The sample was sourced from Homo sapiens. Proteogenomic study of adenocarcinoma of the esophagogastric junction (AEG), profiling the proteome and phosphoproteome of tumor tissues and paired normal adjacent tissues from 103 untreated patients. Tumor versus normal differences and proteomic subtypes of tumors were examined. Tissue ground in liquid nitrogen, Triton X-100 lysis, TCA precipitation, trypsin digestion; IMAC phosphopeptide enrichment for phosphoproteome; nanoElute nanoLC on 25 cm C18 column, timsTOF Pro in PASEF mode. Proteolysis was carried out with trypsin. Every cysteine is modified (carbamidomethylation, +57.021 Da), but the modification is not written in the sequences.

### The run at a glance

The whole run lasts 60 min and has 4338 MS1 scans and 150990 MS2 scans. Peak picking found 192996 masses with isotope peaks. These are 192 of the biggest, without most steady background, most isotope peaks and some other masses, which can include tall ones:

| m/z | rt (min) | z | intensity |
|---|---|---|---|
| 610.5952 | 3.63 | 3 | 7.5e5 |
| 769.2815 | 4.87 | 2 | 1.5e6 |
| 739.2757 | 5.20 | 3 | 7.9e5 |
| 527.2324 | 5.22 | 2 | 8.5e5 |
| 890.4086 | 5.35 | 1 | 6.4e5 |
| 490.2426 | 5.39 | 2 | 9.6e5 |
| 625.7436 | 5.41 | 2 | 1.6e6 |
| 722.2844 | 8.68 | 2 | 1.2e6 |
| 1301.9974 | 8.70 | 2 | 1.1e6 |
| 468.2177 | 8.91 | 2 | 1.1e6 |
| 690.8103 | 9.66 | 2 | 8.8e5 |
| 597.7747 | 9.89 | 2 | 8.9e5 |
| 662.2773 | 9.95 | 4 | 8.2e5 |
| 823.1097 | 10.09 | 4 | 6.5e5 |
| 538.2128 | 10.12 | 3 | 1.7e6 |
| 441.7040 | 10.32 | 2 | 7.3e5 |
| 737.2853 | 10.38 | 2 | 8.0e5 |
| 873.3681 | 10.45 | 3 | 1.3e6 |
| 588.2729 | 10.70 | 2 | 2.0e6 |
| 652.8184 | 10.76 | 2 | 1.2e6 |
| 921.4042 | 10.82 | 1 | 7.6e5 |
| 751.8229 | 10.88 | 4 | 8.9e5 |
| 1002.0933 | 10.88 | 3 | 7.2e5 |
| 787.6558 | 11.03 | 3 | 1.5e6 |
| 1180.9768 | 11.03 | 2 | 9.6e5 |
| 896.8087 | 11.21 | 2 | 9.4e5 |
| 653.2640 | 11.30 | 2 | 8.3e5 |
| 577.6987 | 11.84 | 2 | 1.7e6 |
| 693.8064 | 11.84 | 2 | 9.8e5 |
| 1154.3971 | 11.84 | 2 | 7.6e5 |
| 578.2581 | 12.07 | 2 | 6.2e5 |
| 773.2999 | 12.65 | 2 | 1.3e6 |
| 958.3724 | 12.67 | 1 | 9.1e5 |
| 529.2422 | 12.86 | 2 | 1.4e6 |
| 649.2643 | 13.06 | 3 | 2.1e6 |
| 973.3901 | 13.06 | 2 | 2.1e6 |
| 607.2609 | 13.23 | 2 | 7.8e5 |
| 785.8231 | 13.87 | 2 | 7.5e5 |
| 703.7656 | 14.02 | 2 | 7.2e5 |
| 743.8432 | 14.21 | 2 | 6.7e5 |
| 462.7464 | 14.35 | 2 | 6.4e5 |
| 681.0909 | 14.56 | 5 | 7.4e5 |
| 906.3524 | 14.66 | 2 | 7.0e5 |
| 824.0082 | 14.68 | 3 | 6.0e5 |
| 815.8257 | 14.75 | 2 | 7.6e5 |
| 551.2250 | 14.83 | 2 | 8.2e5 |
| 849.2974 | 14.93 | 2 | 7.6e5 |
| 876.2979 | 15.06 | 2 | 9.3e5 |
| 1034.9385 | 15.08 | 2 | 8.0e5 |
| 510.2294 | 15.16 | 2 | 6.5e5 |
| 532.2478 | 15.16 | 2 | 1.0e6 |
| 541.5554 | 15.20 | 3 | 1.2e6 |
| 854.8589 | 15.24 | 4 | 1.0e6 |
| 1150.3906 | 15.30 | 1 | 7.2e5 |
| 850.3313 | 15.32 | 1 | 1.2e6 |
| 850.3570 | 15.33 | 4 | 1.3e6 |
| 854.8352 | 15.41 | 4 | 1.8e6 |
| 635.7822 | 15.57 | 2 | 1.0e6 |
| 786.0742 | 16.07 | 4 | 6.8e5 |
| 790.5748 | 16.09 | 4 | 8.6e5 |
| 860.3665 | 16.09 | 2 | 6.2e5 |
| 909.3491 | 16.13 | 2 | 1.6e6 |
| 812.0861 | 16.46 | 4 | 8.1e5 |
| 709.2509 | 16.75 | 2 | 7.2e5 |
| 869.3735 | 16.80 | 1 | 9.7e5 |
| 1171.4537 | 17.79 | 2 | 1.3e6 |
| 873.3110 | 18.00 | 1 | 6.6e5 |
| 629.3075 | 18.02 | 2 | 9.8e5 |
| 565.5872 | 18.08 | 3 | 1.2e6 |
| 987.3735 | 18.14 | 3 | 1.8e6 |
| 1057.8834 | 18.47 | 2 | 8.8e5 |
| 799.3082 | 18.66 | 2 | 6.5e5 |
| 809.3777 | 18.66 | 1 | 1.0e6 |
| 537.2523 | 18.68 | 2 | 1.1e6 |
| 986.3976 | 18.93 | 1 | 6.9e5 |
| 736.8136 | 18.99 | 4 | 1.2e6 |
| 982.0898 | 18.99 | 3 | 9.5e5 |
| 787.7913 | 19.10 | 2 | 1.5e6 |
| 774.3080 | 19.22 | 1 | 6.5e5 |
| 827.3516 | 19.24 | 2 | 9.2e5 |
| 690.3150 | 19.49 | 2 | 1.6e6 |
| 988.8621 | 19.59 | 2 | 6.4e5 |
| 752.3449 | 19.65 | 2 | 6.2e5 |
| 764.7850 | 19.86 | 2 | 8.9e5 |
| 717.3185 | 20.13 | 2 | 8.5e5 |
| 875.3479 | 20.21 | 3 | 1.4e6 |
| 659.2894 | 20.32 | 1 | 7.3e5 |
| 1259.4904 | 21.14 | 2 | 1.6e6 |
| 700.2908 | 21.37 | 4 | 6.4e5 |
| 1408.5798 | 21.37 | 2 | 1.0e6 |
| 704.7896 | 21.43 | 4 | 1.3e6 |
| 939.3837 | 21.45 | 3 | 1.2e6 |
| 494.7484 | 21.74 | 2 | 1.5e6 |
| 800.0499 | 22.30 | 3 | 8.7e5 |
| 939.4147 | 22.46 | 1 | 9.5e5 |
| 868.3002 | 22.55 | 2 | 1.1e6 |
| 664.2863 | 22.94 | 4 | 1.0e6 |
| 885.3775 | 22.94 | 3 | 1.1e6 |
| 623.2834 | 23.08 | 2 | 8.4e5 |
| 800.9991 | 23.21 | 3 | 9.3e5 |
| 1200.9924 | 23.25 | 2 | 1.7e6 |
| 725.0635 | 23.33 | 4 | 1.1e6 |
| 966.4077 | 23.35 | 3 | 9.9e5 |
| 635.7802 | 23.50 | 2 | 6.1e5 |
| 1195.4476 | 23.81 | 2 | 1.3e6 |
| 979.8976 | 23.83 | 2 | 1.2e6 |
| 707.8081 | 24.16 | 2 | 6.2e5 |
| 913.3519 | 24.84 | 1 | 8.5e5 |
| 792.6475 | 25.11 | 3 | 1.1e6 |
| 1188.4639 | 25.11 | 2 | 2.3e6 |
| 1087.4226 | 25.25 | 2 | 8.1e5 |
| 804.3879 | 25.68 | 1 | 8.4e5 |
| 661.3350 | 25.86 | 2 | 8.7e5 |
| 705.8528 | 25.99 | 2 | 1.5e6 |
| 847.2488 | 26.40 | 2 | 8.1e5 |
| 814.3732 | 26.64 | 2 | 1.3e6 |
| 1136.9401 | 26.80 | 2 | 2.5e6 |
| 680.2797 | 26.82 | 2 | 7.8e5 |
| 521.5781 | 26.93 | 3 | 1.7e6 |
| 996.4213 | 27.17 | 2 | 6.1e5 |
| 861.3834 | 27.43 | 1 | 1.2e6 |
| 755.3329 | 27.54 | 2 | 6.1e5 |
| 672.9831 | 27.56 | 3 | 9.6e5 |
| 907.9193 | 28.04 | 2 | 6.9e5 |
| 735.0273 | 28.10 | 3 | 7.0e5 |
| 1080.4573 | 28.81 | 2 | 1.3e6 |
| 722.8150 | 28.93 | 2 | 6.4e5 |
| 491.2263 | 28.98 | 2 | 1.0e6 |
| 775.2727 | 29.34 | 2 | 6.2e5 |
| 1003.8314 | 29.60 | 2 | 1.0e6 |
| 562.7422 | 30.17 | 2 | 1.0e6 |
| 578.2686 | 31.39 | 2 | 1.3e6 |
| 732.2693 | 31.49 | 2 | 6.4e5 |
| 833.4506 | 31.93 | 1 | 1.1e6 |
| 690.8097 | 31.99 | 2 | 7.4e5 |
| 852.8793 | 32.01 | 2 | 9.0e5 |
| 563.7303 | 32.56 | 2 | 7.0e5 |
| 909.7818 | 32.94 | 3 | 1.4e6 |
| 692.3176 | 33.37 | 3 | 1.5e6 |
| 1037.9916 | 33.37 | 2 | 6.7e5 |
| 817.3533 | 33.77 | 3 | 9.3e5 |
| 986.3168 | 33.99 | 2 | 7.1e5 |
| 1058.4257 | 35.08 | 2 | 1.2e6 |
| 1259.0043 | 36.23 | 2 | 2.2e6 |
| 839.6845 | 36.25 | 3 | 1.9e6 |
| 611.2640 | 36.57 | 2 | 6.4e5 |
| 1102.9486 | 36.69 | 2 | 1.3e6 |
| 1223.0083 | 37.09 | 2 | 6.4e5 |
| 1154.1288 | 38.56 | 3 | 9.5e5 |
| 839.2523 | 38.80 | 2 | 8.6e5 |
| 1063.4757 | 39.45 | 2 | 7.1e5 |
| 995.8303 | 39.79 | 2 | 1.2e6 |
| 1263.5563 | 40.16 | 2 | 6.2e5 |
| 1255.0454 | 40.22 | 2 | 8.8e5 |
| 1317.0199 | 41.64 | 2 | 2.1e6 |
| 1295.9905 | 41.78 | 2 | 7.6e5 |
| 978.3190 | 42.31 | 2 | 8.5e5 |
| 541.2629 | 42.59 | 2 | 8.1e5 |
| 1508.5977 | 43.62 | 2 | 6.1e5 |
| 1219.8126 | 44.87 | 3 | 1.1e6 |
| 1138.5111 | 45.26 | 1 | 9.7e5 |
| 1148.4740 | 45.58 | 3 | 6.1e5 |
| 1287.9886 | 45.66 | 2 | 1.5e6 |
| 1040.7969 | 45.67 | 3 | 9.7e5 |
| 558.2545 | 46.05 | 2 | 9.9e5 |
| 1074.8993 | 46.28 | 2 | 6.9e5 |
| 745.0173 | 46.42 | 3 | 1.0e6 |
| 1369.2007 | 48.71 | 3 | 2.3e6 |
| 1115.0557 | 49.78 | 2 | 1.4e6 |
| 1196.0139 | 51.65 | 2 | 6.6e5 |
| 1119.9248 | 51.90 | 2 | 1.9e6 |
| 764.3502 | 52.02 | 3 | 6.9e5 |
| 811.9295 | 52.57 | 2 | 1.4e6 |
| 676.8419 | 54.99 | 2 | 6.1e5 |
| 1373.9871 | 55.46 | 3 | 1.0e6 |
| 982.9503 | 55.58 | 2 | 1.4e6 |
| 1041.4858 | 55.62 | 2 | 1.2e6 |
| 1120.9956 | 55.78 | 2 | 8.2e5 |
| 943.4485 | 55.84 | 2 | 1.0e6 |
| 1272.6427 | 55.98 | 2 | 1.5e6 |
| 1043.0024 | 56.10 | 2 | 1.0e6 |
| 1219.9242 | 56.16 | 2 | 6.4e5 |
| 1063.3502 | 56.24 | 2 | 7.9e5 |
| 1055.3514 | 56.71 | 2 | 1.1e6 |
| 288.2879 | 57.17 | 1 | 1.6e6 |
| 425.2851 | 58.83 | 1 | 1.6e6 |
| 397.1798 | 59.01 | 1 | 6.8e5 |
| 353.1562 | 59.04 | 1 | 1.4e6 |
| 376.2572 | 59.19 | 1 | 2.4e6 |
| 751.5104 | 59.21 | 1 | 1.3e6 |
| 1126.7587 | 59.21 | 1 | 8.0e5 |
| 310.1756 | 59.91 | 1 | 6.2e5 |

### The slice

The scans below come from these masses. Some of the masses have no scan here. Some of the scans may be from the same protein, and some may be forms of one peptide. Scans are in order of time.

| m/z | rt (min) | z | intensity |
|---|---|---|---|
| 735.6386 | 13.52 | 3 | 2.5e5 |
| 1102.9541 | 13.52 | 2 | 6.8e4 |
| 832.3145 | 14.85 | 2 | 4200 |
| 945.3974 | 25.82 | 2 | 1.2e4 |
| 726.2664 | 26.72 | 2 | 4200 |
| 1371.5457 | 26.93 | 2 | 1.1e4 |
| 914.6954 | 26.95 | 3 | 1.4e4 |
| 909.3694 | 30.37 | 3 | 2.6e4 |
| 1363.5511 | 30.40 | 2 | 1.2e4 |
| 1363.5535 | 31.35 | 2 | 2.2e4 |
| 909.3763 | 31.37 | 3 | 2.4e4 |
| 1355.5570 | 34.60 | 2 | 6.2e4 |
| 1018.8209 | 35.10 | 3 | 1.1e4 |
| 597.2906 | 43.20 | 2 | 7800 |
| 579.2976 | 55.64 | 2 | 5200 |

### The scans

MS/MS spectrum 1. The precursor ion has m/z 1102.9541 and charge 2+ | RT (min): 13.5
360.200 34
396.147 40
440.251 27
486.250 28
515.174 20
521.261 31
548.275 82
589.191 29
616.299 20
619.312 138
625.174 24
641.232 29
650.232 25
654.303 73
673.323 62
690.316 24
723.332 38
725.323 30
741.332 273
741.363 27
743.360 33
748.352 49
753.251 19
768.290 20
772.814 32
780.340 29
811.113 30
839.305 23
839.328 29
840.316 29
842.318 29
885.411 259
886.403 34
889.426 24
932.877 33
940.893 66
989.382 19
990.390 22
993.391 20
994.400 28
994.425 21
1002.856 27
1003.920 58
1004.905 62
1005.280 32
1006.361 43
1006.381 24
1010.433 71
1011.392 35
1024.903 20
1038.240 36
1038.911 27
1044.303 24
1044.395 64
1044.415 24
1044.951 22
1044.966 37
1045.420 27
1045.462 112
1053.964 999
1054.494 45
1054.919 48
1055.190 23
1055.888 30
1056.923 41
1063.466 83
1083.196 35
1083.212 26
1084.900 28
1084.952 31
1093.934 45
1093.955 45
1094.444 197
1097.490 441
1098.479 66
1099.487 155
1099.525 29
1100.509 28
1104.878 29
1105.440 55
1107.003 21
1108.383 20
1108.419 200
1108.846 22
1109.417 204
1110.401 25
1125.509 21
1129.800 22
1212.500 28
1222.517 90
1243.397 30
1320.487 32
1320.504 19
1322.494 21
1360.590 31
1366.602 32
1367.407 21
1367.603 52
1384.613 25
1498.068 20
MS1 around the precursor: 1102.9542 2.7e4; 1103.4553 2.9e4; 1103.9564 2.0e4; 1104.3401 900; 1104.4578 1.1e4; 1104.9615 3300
Match: KVEEEGS(+79.97)PGDPDHEASTQGR
Reliability: 99%
From: Opioid growth factor receptor (OGFR, Q9NZT2)
Fragment matches: 360.200 is y3, 486.250 is b4, 548.275 is y5, 619.312 is y6, 654.303 is b6-H2O, 741.332 is b7-H3PO4, 748.352 is y7, 780.340 is b15-H3PO4^2, 839.328 is b7, 885.411 is y8, 989.382 is y18^2, 993.391 is b9, 1010.433 is b10-H3PO4, 1038.911 is y19^2, 1053.964 is precursor-H3PO4^2, 1093.955 is precursor-H2O^2, 1094.444 is precursor-NH3^2, 1097.490 is y10, 1108.419 is b10, 1109.417 is b10+i, 1212.500 is y11, 1222.517 is b12-H3PO4, 1320.504 is b12, 1366.602 is y13, 1367.603 is y13+i

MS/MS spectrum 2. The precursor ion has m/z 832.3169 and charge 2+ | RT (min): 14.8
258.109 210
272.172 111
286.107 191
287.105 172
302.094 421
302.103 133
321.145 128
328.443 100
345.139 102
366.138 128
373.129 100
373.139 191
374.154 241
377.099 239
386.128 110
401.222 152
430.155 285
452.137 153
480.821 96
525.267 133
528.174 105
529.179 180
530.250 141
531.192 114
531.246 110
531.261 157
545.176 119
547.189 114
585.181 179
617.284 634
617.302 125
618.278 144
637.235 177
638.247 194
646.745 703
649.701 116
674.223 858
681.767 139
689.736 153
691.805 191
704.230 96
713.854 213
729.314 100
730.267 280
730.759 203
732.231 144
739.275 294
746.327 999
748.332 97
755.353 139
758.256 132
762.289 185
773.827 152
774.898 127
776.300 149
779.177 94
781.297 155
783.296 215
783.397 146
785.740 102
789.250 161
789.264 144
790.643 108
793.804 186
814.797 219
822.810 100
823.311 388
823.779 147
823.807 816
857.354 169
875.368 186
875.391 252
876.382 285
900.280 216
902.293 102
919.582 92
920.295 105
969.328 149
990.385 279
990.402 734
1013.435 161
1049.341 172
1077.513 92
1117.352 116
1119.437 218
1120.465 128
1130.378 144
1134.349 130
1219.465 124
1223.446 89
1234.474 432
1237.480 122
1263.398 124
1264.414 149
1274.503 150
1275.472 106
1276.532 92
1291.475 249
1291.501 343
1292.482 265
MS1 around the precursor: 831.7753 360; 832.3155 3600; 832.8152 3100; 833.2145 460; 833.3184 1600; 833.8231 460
Match: DADAGDEDEESEEPR
Reliability: 99%
From: Opioid growth factor receptor (OGFR, Q9NZT2)
Fragment matches: 258.109 is int ADA, 272.172 is y2, 302.094 is b3, 345.139 is a4, 373.139 is b4, 401.222 is y3, 430.155 is b5, 530.250 is y4, 545.176 is b6, 617.284 is y5, 637.235 is y11-H2O^2, 674.223 is b7, 681.767 is y12^2, 729.314 is y6-NH3, 730.267 is y13-H2O^2, 730.759 is y13-NH3^2, 739.275 is y13^2, 746.327 is y6, 789.250 is b8, 823.311 is precursor-H2O^2, 823.807 is precursor-NH3^2, 857.354 is y7-H2O, 875.368 is y7, 900.280 is b9-H2O, 990.402 is y8, 1119.437 is y9, 1134.349 is b11, 1234.474 is y10, 1263.398 is b12, 1291.501 is y11

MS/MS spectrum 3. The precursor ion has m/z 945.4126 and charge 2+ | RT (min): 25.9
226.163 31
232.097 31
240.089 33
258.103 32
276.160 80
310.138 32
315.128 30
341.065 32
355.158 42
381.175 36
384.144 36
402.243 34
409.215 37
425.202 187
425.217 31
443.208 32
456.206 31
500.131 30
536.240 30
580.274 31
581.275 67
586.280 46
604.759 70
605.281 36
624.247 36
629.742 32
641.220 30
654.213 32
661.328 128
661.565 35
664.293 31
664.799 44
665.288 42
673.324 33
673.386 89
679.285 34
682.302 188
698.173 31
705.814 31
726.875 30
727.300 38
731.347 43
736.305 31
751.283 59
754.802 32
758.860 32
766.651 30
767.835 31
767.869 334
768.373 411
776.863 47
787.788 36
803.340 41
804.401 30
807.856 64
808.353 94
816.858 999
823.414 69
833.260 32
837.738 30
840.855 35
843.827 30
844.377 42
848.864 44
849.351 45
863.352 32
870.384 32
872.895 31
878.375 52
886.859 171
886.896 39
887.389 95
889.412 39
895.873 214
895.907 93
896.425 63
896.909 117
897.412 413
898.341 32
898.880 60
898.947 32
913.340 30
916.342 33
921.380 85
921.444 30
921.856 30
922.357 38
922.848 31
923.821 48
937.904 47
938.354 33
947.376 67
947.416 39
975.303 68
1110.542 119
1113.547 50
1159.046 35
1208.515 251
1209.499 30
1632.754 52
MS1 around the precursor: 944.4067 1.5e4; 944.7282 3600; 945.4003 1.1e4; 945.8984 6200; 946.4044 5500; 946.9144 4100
Match: EQPPTEPGPQSAS(+79.97)EVEK
Reliability: 55%
Alternatives: EQPPTEPGPQS(+79.97)ASEVEK (35%)
These differ only in where the modification sits.
From: Opioid growth factor receptor (OGFR, Q9NZT2)
Fragment matches (top candidate): 258.103 is b2, 276.160 is y2, 355.158 is b3, 381.175 is int EPGP, 425.202 is int PPTE, 536.240 is b5-NH3, 604.759 is y11^2, 664.293 is b6-H2O, 665.288 is b6-NH3, 682.302 is b6, 731.347 is y7-H3PO4, 767.869 is y15-H3PO4^2, 768.373 is y15-H3PO4^2+i, 807.856 is y15-H2O^2, 808.353 is y15-NH3^2, 816.858 is y15^2, 896.425 is precursor-H3PO4^2, 1110.542 is y11-H3PO4, 1208.515 is y11

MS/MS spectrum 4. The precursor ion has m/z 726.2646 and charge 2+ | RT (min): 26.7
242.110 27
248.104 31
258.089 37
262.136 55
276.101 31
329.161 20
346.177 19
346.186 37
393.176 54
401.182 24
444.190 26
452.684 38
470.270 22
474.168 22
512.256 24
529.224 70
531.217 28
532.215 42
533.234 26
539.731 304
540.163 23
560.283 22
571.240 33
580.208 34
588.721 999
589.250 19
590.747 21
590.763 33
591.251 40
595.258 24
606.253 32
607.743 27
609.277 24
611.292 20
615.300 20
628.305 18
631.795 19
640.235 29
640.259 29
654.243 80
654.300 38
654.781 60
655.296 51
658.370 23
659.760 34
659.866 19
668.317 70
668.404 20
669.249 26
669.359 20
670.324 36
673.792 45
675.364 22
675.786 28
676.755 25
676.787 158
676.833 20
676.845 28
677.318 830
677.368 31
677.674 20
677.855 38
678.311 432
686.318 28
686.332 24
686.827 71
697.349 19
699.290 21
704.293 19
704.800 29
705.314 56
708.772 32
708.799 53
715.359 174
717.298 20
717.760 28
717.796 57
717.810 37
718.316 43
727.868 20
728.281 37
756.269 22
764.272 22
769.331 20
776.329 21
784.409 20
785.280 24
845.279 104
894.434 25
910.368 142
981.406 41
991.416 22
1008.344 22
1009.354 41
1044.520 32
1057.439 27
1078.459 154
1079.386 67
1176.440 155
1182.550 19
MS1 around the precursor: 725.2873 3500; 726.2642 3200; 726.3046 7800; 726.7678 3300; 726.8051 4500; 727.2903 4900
Match: GSMPAYS(+79.97)GNNMDK
Reliability: 99%
From: Plasma membrane ascorbate-dependent reductase CYBRD1 (CYBRD1, Q53TN4)
Fragment matches: 248.104 is a3, 258.089 is b3-H2O, 262.136 is y2, 276.101 is b3, 393.176 is y3, 444.190 is b5, 539.731 is y10-H3PO4^2, 580.208 is y10-NH3^2, 588.721 is y10^2, 589.250 is b6-H2O, 654.243 is y11^2, 717.760 is precursor-NH3^2, 845.279 is y7, 910.368 is y8-H3PO4, 981.406 is y9-H3PO4, 1008.344 is y8, 1078.459 is y10-H3PO4, 1079.386 is y9, 1176.440 is y10

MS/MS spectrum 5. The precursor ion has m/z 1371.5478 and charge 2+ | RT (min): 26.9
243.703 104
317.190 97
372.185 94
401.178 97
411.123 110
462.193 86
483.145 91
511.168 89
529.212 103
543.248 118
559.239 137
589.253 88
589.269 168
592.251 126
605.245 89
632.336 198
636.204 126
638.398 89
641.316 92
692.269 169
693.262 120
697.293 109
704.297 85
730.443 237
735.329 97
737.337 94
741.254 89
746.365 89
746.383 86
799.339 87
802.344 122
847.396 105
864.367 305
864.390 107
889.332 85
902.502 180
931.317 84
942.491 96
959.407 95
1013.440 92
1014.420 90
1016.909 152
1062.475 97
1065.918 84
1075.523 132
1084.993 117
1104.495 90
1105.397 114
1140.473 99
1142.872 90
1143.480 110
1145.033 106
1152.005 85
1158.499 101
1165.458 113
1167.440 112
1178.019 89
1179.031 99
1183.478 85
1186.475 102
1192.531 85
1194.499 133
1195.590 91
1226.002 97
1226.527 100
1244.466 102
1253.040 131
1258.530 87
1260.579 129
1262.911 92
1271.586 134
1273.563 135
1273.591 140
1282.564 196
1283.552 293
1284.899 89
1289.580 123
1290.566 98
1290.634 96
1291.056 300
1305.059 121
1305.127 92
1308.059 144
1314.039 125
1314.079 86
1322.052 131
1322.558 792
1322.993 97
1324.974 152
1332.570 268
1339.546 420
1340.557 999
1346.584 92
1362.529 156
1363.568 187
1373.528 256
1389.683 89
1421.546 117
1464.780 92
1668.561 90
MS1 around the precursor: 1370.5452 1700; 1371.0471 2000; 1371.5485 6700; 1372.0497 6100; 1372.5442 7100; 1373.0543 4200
Match: GSM(+15.99)PAYSGNNM(+15.99)DKS(+79.97)DSELNSEVAAR
Reliability: 75%
Alternatives: GSM(+15.99)PAYS(+79.97)GNNM(+15.99)DKSDSELNSEVAAR (5%); something else (20%)
These differ only in where the modification sits.
From: Plasma membrane ascorbate-dependent reductase CYBRD1 (CYBRD1, Q53TN4)
Fragment matches (top candidate): 317.190 is y3, 411.123 is int DKS(+79.97), 605.245 is b6-H2O, 632.336 is y6, 692.269 is b7-H2O, 693.262 is b13^2, 746.383 is y7, 1016.909 is y18^2, 1075.523 is y10, 1226.002 is y22^2, 1322.558 is precursor-H3PO4^2, 1339.546 is y12-H2O, 1340.557 is y12-NH3, 1362.529 is precursor-H2O^2

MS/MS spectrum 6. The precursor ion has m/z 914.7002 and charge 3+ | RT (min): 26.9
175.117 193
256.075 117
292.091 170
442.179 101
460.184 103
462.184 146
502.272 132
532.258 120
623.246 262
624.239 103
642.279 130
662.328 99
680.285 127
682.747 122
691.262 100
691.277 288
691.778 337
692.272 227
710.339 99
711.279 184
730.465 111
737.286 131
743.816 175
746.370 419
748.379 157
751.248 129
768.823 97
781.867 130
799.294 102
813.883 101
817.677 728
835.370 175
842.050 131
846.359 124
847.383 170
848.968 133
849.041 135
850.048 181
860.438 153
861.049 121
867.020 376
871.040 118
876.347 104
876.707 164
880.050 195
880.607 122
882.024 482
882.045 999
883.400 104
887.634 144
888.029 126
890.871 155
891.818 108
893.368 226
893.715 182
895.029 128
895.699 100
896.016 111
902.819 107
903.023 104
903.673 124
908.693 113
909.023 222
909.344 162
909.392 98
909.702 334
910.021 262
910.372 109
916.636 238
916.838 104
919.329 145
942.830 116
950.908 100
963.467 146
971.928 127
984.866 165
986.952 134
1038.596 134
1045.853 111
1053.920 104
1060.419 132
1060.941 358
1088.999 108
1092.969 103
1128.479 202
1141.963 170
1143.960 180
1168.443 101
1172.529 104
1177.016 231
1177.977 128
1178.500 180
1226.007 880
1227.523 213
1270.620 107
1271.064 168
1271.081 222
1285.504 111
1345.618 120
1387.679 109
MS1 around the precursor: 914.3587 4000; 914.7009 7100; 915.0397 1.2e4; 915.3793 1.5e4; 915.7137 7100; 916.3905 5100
Match: GSM(+15.99)PAYSGNNM(+15.99)DKSDS(+79.97)ELNSEVAAR
Reliability: 70%
Alternatives: GSM(+15.99)PAYSGNNM(+15.99)DKS(+79.97)DSELNSEVAAR (15%)
These differ only in where the modification sits.
From: Plasma membrane ascorbate-dependent reductase CYBRD1 (CYBRD1, Q53TN4)
Fragment matches (top candidate): 175.117 is y1, 292.091 is b3, 442.179 is b5-H2O, 460.184 is b5, 623.246 is b6, 692.272 is b7-H2O, 746.370 is y7, 882.045 is precursor-H3PO4^3, 893.368 is precursor-CH4SO^3, 908.693 is precursor-H2O^3, 909.023 is precursor-NH3^3, 1060.419 is y19^2, 1092.969 is y20-H3PO4^2, 1128.479 is y21-H3PO4^2, 1141.963 is y20^2, 1172.529 is y11-H3PO4, 1177.016 is y22-H3PO4^2, 1226.007 is y22^2, 1387.679 is y13-H3PO4

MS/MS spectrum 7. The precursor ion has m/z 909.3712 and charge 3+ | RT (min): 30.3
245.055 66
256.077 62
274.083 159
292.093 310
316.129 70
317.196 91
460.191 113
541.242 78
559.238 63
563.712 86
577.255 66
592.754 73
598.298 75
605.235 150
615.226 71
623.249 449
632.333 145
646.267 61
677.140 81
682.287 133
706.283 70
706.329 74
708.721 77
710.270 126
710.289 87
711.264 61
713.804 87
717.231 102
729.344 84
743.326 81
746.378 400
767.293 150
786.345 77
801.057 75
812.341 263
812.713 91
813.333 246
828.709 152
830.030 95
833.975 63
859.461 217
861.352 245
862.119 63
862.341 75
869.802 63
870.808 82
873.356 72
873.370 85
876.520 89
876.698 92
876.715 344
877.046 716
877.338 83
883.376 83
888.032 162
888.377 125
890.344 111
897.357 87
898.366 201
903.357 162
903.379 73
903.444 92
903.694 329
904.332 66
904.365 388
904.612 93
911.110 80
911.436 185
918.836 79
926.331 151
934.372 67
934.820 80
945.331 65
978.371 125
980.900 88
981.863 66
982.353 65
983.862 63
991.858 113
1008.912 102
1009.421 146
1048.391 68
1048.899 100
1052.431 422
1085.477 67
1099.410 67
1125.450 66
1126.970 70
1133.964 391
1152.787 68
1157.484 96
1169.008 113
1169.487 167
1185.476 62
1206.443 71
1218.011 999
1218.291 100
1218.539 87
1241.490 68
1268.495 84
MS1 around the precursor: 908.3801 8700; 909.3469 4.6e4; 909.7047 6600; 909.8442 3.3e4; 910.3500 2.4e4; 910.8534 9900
Match: GSM(+15.99)PAYSGNNMDKSDS(+79.97)ELNSEVAAR
Reliability: 50%
Alternatives: GSM(+15.99)PAYSGNNMDKS(+79.97)DSELNSEVAAR (45%)
These differ only in where the modification sits.
From: Plasma membrane ascorbate-dependent reductase CYBRD1 (CYBRD1, Q53TN4)
Fragment matches (top candidate): 274.083 is b3-H2O, 292.093 is b3, 316.129 is int M(+15.99)PA, 317.196 is y3, 460.191 is b5, 605.235 is b6-H2O, 623.249 is b6, 632.333 is y6, 682.287 is a7, 710.289 is b7, 729.344 is y7-NH3, 743.326 is y13^2, 746.378 is y7, 767.293 is b8, 812.341 is y22^3, 859.461 is y8, 861.352 is y23^3, 869.802 is b16^2, 876.715 is precursor-H3PO4^3, 877.046 is precursor-H3PO4^3+i, 888.032 is precursor-CH4SO^3, 903.379 is precursor-H2O^3, 903.694 is precursor-NH3^3, 978.371 is b10-NH3, 981.863 is b18-H2O^2, 982.353 is b18-NH3^2, 1008.912 is y18^2, 1009.421 is y18^2+i, 1052.431 is y19^2, 1125.450 is y20-NH3^2, 1133.964 is y20^2, 1169.008 is y22-H3PO4^2, 1169.487 is y21^2, 1218.011 is y22^2

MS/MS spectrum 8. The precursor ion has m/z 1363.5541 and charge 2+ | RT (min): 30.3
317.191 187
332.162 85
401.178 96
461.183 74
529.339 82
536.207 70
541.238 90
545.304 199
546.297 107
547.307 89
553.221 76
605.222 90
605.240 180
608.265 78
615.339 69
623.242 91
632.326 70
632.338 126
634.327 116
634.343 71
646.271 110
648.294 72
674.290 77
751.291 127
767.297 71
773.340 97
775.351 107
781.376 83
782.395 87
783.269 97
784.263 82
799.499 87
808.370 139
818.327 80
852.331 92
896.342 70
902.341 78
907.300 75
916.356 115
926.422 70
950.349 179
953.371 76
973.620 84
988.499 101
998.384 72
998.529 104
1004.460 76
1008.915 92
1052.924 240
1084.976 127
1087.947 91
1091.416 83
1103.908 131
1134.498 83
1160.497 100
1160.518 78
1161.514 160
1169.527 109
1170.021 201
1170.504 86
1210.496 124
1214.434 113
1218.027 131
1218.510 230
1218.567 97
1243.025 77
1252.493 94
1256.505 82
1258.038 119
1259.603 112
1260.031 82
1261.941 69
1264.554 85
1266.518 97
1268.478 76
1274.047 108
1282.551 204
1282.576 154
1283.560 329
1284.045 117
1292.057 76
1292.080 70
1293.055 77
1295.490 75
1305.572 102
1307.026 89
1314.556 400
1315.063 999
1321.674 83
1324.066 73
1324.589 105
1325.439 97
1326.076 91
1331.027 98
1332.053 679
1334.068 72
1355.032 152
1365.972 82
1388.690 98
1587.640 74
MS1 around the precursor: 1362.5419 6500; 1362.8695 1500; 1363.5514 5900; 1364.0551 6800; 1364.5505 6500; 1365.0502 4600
Match: GSM(+15.99)PAYSGNNMDKS(+79.97)DSELNSEVAAR
Reliability: 50%
Alternatives: GSM(+15.99)PAYSGNNMDKSDS(+79.97)ELNSEVAAR (40%)
These differ only in where the modification sits.
From: Plasma membrane ascorbate-dependent reductase CYBRD1 (CYBRD1, Q53TN4)
Fragment matches (top candidate): 317.191 is y3, 545.304 is y5, 605.240 is b6-H2O, 623.242 is b6, 632.338 is y6, 767.297 is b8, 988.499 is y9, 1008.915 is y18^2, 1084.976 is y20-H3PO4^2, 1091.416 is b20^2, 1160.497 is y21-H2O^2, 1218.027 is y22^2, 1259.603 is y12-H3PO4, 1282.551 is y23-H2O^2, 1314.556 is precursor-H3PO4^2, 1315.063 is precursor-H3PO4^2+i, 1355.032 is precursor-NH3^2

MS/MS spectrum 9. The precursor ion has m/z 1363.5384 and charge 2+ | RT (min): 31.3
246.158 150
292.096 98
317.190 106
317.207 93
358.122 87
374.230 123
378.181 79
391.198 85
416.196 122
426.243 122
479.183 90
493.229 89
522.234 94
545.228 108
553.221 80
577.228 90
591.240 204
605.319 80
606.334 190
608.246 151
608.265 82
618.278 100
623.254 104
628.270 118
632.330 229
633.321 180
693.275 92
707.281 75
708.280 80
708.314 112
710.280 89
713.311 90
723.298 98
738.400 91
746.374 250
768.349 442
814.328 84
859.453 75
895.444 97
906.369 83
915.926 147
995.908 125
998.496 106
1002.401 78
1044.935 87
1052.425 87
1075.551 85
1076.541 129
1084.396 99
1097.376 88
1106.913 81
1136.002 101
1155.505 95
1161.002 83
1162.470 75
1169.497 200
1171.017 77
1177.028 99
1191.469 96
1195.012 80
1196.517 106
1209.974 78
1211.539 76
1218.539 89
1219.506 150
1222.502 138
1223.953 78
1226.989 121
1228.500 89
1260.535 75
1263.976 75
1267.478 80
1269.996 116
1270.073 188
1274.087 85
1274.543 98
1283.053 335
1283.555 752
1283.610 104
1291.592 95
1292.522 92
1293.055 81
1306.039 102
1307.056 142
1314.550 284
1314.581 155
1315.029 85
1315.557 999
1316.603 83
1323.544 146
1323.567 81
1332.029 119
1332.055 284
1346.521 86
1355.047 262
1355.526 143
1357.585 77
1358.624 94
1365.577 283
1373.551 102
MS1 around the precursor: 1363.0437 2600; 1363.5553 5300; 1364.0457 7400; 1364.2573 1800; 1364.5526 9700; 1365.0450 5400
Match: GSM(+15.99)PAYSGNNMDKSDS(+79.97)ELNSEVAAR
Reliability: 50%
Alternatives: GSM(+15.99)PAYSGNNMDKS(+79.97)DSELNSEVAAR (40%)
These differ only in where the modification sits.
From: Plasma membrane ascorbate-dependent reductase CYBRD1 (CYBRD1, Q53TN4)
Fragment matches (top candidate): 246.158 is y2, 292.096 is b3, 317.190 is y3, 623.254 is b6, 632.330 is y6, 710.280 is b7, 746.374 is y7, 859.453 is y8, 1052.425 is y19^2, 1155.505 is y10, 1169.497 is y21^2, 1267.478 is b24-H2O^2, 1314.581 is precursor-H3PO4^2, 1355.047 is precursor-NH3^2, 1357.585 is y12

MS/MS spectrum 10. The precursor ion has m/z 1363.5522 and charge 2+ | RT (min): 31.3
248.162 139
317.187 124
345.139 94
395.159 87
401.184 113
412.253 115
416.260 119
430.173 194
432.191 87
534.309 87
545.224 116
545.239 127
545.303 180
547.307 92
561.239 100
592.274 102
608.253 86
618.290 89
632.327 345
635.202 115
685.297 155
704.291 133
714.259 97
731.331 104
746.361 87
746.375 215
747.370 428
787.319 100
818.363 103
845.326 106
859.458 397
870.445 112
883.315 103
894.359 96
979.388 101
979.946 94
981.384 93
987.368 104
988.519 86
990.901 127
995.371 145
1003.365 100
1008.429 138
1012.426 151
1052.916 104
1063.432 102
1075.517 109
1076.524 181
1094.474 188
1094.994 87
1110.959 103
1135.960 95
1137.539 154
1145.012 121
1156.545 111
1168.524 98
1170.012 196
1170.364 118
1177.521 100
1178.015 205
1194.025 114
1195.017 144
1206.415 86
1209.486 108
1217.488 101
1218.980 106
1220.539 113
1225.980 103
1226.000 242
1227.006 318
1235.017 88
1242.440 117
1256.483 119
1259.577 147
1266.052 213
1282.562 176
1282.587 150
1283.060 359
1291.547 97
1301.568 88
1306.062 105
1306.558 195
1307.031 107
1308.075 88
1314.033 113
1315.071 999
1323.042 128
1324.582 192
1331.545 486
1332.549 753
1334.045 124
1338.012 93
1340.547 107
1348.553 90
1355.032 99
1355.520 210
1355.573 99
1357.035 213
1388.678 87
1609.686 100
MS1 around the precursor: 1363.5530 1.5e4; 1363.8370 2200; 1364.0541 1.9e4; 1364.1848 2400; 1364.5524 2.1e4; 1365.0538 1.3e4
Match: GSMPAYSGNNM(+15.99)DKS(+79.97)DSELNSEVAAR
Reliability: 85%
Alternatives: GSMPAYSGNNM(+15.99)DKSDS(+79.97)ELNSEVAAR (10%)
These differ only in where the modification sits.
From: Plasma membrane ascorbate-dependent reductase CYBRD1 (CYBRD1, Q53TN4)
Fragment matches (top candidate): 317.187 is y3, 416.260 is y4, 545.303 is y5, 632.327 is y6, 746.375 is y7, 859.458 is y8, 979.388 is b10, 988.519 is y9, 1075.517 is y10, 1217.488 is y22-NH3^2, 1226.000 is y22^2, 1259.577 is y12-H3PO4, 1291.547 is y23^2, 1331.545 is precursor-CH4SO^2, 1340.547 is y12-NH3, 1355.032 is precursor-NH3^2

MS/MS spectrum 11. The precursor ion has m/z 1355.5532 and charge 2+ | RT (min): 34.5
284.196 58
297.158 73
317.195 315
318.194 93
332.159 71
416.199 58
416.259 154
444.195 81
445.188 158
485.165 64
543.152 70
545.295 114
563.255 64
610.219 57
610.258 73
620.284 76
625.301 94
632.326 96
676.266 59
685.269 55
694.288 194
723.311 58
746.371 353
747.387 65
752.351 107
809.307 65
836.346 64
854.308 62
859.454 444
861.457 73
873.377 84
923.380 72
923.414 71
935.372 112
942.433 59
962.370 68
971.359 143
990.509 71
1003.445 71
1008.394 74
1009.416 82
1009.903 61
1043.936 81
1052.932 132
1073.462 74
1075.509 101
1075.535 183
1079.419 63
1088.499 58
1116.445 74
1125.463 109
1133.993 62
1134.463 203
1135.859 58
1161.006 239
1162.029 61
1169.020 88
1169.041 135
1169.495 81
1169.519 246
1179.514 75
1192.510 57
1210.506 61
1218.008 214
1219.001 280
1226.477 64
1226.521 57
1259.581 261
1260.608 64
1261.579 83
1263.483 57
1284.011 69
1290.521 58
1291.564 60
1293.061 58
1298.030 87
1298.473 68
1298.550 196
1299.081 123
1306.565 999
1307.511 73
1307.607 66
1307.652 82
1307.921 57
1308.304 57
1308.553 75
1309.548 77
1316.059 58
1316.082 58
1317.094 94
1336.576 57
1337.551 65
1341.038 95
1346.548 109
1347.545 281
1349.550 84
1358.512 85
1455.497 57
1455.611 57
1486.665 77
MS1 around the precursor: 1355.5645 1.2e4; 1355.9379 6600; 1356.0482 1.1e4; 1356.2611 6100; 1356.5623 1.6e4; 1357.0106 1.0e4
Compared with scan 10, this peptide measures about 16.00 Da lighter. Recurring here: scan 10's y3, y4, y5, y6, y7, y8 and y10. Moved by the same mass, divided by the ion's charge: scan 10's y22^2 to 1218.008.
Match: GSMPAYSGNNMDKS(+79.97)DSELNSEVAAR
Reliability: 98%
From: Plasma membrane ascorbate-dependent reductase CYBRD1 (CYBRD1, Q53TN4)
Fragment matches: 317.195 is y3, 332.159 is int PAY, 416.259 is y4, 444.195 is b5, 445.188 is int DSEL, 545.295 is y5, 632.326 is y6, 676.266 is b7-H2O, 694.288 is b7, 746.371 is y7, 859.454 is y8, 923.380 is y16^2, 962.370 is b10-NH3, 1003.445 is y19-H3PO4^2, 1043.936 is y19-NH3^2, 1075.535 is y10, 1125.463 is y20-NH3^2, 1169.020 is y22-H3PO4^2, 1169.495 is y21^2, 1218.008 is y22^2, 1259.581 is y12-H3PO4, 1306.565 is precursor-H3PO4^2, 1346.548 is precursor-H2O^2

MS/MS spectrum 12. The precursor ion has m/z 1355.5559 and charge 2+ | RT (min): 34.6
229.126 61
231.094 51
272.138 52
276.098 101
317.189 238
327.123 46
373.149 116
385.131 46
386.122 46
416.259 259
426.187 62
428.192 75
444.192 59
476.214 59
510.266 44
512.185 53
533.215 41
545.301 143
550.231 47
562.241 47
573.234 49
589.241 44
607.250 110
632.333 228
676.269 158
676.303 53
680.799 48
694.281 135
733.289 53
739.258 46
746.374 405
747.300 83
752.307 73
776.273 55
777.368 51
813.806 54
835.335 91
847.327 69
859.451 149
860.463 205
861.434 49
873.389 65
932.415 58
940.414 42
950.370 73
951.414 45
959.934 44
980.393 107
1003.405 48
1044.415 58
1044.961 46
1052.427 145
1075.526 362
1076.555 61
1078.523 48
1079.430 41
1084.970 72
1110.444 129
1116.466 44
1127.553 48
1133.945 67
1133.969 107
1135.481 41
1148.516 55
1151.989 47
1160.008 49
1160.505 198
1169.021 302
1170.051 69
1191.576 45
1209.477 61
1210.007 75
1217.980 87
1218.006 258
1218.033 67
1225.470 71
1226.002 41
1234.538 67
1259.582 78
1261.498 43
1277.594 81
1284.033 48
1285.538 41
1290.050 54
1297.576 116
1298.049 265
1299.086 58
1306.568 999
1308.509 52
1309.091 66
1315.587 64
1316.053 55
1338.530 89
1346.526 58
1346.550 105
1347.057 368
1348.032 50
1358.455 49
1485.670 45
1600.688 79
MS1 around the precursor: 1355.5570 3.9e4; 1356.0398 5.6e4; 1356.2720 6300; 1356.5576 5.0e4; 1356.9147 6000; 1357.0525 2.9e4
Same precursor as scan 11 and at about the same time. Recurring here: that scan's y3, y4, y5, y6, y7, y8, y10 and y22^2.
Match: GSMPAYSGNNMDKS(+79.97)DSELNSEVAAR
Reliability: 95%
From: Plasma membrane ascorbate-dependent reductase CYBRD1 (CYBRD1, Q53TN4)
Fragment matches: 229.126 is y2-NH3, 276.098 is b3, 317.189 is y3, 373.149 is b4, 416.259 is y4, 426.187 is b5-H2O, 444.192 is b5, 476.214 is int PAYSG, 545.301 is y5, 589.241 is b6-H2O, 607.250 is b6, 632.333 is y6, 676.269 is b7-H2O, 694.281 is b7, 733.289 is b8-H2O, 746.374 is y7, 847.327 is b9-H2O, 859.451 is y8, 959.934 is y18-H3PO4^2, 980.393 is y17^2, 1052.427 is y19^2, 1075.526 is y10, 1084.970 is y20-H3PO4^2, 1110.444 is b11, 1133.969 is y20^2, 1169.021 is y22-H3PO4^2, 1209.477 is y22-NH3^2, 1218.006 is y22^2, 1225.470 is b12, 1234.538 is y23-H3PO4^2, 1259.582 is y12-H3PO4, 1306.568 is precursor-H3PO4^2, 1346.550 is precursor-H2O^2, 1347.057 is precursor-NH3^2, 1485.670 is y13, 1600.688 is y14

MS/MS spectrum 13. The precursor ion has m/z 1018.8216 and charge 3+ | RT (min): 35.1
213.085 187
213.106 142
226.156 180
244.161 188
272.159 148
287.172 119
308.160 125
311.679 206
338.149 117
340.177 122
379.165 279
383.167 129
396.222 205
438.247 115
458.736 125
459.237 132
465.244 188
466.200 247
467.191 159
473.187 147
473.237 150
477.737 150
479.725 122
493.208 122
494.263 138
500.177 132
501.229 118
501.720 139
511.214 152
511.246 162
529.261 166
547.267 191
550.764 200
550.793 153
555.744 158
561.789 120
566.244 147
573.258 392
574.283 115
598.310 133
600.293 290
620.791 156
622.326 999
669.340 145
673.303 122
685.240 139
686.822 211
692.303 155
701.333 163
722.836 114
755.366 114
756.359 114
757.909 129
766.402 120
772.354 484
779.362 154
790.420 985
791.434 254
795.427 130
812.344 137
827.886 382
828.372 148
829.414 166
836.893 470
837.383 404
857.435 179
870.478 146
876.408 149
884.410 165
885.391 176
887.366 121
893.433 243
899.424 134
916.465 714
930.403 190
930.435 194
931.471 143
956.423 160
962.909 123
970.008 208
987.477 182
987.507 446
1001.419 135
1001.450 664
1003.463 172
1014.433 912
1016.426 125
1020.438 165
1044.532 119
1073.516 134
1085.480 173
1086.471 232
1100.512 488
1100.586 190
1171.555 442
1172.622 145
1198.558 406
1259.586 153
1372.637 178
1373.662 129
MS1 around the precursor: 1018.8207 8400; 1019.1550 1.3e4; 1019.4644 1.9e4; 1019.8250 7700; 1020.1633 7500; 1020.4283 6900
Match: KVDEGAGDSAAVASGGAQTLALAGS(+79.97)PAPSGHPK
Reliability: 99%
From: Opioid growth factor receptor (OGFR, Q9NZT2)
Fragment matches: 226.156 is y2-H2O, 244.161 is y2, 438.247 is y4, 458.736 is y10-H3PO4^2, 459.237 is y10-H3PO4^2+i, 494.263 is y11-H3PO4^2, 501.229 is b11^2, 511.246 is b5-H2O, 529.261 is b5, 550.764 is b12^2, 550.793 is y12-H3PO4^2, 600.293 is b6, 620.791 is b14-H2O^2, 622.326 is y6, 686.822 is b16^2, 772.354 is b8, 790.420 is y8, 827.886 is b19-H2O^2, 828.372 is b19-NH3^2, 836.893 is b19^2, 893.433 is b20^2, 916.465 is y10-H3PO4, 930.403 is b10, 987.507 is y11-H3PO4, 1001.450 is b11, 1014.433 is y10, 1085.480 is y11, 1100.512 is b12, 1100.586 is y12-H3PO4, 1171.555 is b13, 1198.558 is y12, 1372.637 is b16

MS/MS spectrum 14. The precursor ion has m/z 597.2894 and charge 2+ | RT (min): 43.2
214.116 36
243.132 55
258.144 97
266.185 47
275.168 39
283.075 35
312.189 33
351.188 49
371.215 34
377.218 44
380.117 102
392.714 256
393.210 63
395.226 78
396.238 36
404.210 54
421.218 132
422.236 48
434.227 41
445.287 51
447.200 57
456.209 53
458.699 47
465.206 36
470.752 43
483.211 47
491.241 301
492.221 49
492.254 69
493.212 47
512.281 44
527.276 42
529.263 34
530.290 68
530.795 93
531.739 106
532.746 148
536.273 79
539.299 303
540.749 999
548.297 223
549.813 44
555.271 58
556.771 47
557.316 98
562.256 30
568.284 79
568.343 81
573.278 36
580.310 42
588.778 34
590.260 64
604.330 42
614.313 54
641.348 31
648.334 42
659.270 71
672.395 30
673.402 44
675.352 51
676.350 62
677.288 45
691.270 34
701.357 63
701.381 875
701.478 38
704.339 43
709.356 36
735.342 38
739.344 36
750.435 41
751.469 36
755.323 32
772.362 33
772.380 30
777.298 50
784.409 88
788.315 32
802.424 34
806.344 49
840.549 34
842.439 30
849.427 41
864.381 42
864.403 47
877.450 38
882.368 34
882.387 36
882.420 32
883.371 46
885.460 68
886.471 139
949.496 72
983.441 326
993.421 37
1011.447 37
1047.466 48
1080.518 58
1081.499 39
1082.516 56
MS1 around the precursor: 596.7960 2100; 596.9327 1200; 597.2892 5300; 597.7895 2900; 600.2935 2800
Match: LPTT(+79.97)PISEQK
Reliability: 99%
From: Small ribosomal subunit protein uS3 (RPS3, P23396)
Fragment matches: 258.144 is y2-NH3, 275.168 is y2, 312.189 is b3, 351.188 is y6^2, 380.117 is int PTT(+79.97), 392.714 is y7-H3PO4^2, 395.226 is b4-H3PO4, 404.210 is y3, 465.206 is a4, 483.211 is y8-H2O^2, 491.241 is y4, 492.221 is y8^2, 493.212 is b4, 531.739 is y9-H2O^2, 540.749 is y9^2, 548.297 is precursor-H3PO4^2, 555.271 is int PISEQ, 562.256 is a5, 588.778 is precursor-NH3^2, 590.260 is b5, 604.330 is y5, 677.288 is int PTT(+79.97)PIS, 701.381 is y6, 772.362 is b7-H2O, 784.409 is y7-H3PO4, 864.381 is y7-H2O, 882.387 is y7, 885.460 is y8-H3PO4, 949.496 is b9-H3PO4, 983.441 is y8, 1047.466 is b9

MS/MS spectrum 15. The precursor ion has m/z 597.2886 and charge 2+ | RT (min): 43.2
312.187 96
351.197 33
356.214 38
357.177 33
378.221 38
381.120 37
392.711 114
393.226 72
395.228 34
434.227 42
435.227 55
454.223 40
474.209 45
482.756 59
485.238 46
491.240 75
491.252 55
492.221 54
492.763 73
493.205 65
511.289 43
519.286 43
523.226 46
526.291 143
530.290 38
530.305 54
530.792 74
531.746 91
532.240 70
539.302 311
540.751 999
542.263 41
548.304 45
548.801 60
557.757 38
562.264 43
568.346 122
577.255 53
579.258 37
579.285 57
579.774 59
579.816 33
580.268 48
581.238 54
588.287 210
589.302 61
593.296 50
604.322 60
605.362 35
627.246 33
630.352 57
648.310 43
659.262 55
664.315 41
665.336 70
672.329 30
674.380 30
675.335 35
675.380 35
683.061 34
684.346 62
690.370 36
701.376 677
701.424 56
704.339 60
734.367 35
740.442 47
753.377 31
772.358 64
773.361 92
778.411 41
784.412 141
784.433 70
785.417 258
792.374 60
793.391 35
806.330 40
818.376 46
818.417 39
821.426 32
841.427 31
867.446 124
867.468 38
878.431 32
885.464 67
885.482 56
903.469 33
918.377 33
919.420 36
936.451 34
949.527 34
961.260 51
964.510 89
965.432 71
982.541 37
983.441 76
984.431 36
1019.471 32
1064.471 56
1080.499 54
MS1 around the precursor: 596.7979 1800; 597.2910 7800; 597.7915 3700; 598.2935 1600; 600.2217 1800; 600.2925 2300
Same precursor as scan 14 and at about the same time. The peaks in common include that scan's b4, y4, y5, y6, y6^2, y8, y8^2 and y9^2.
Match: LPTT(+79.97)PISEQK
Reliability: 98%
From: Small ribosomal subunit protein uS3 (RPS3, P23396)
Fragment matches: 312.187 is b3, 351.197 is y6^2, 392.711 is y7-H3PO4^2, 395.228 is b4-H3PO4, 491.252 is y4, 492.221 is y8^2, 493.205 is b4, 531.746 is y9-H2O^2, 532.240 is y9-NH3^2, 540.751 is y9^2, 548.304 is precursor-H3PO4^2, 548.801 is precursor-H3PO4^2+i, 588.287 is precursor-H2O^2, 604.322 is y5, 605.362 is b6-H3PO4, 684.346 is y6-NH3, 701.376 is y6, 772.358 is b7-H2O, 784.412 is y7-H3PO4, 821.426 is b8-H3PO4, 885.464 is y8-H3PO4, 919.420 is b8, 965.432 is y8-H2O, 983.441 is y8, 1080.499 is y9

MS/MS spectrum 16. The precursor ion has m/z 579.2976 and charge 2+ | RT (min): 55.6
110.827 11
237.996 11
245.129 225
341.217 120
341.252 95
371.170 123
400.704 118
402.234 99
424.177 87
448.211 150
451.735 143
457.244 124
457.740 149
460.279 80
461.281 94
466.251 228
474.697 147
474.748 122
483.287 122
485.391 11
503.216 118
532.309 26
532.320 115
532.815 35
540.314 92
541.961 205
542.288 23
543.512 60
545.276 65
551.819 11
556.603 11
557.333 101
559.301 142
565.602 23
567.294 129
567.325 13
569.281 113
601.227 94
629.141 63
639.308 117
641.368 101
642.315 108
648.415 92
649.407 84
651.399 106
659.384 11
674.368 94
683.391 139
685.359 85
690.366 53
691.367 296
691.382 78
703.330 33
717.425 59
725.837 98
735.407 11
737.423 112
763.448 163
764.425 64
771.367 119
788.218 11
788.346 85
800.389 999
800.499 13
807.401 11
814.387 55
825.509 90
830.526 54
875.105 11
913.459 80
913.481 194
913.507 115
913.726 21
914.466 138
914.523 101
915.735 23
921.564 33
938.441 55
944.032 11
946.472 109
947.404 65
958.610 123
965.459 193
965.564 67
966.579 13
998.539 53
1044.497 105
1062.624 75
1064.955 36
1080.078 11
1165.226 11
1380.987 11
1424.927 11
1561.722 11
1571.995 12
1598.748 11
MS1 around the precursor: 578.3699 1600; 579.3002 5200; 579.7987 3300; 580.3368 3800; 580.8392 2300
Match: IMLPWDPTGK
Reliability: 40%
Alternatives: something else (60%)
From: Small ribosomal subunit protein uS3 (RPS3, P23396), if the peptide is right
Fragment matches: 245.129 is b2, 400.704 is y7^2, 402.234 is y4, 457.244 is y8^2, 703.330 is y6, 800.389 is y7, 913.481 is y8

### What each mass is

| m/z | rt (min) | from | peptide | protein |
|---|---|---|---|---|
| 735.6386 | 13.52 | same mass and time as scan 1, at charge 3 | KVEEEGS(+79.97)PGDPDHEASTQGR | OGFR |
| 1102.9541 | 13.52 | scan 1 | KVEEEGS(+79.97)PGDPDHEASTQGR | OGFR |
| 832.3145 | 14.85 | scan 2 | DADAGDEDEESEEPR | OGFR |
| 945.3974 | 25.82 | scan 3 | EQPPTEPGPQSAS(+79.97)EVEK (site uncertain) | OGFR |
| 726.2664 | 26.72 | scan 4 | GSMPAYS(+79.97)GNNMDK | CYBRD1 |
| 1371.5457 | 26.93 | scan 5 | GSM(+15.99)PAYSGNNM(+15.99)DKS(+79.97)DSELNSEVAAR (site uncertain) | CYBRD1 |
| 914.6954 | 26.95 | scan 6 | GSM(+15.99)PAYSGNNM(+15.99)DKSDS(+79.97)ELNSEVAAR (site uncertain) | CYBRD1 |
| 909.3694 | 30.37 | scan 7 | GSM(+15.99)PAYSGNNMDKSDS(+79.97)ELNSEVAAR (site uncertain) | CYBRD1 |
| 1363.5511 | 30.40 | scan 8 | GSM(+15.99)PAYSGNNMDKS(+79.97)DSELNSEVAAR (site uncertain) | CYBRD1 |
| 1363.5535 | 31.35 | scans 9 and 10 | GSMPAYSGNNM(+15.99)DKS(+79.97)DSELNSEVAAR (site uncertain) | CYBRD1 |
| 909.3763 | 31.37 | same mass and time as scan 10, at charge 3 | GSMPAYSGNNM(+15.99)DKS(+79.97)DSELNSEVAAR (site uncertain) | CYBRD1 |
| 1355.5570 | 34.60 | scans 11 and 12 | GSMPAYSGNNMDKS(+79.97)DSELNSEVAAR | CYBRD1 |
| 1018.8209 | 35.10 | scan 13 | KVDEGAGDSAAVASGGAQTLALAGS(+79.97)PAPSGHPK | OGFR |
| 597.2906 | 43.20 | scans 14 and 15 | LPTT(+79.97)PISEQK | RPS3 |
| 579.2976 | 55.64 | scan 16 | IMLPWDPTGK (only a guess) | RPS3, if the peptide is right |

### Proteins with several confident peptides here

- Scans 1, 2, 3 and 13: 4 peptides of Opioid growth factor receptor (OGFR, Q9NZT2). These scans cover residues 35-49, 309-328, 393-409 and 460-492 of its 677 residues.
- Scans 4, 5, 6, 7, 8, 9, 10, 11 and 12: 2 peptides of Plasma membrane ascorbate-dependent reductase CYBRD1 (CYBRD1, Q53TN4). These scans cover residues 247-271 of its 286 residues.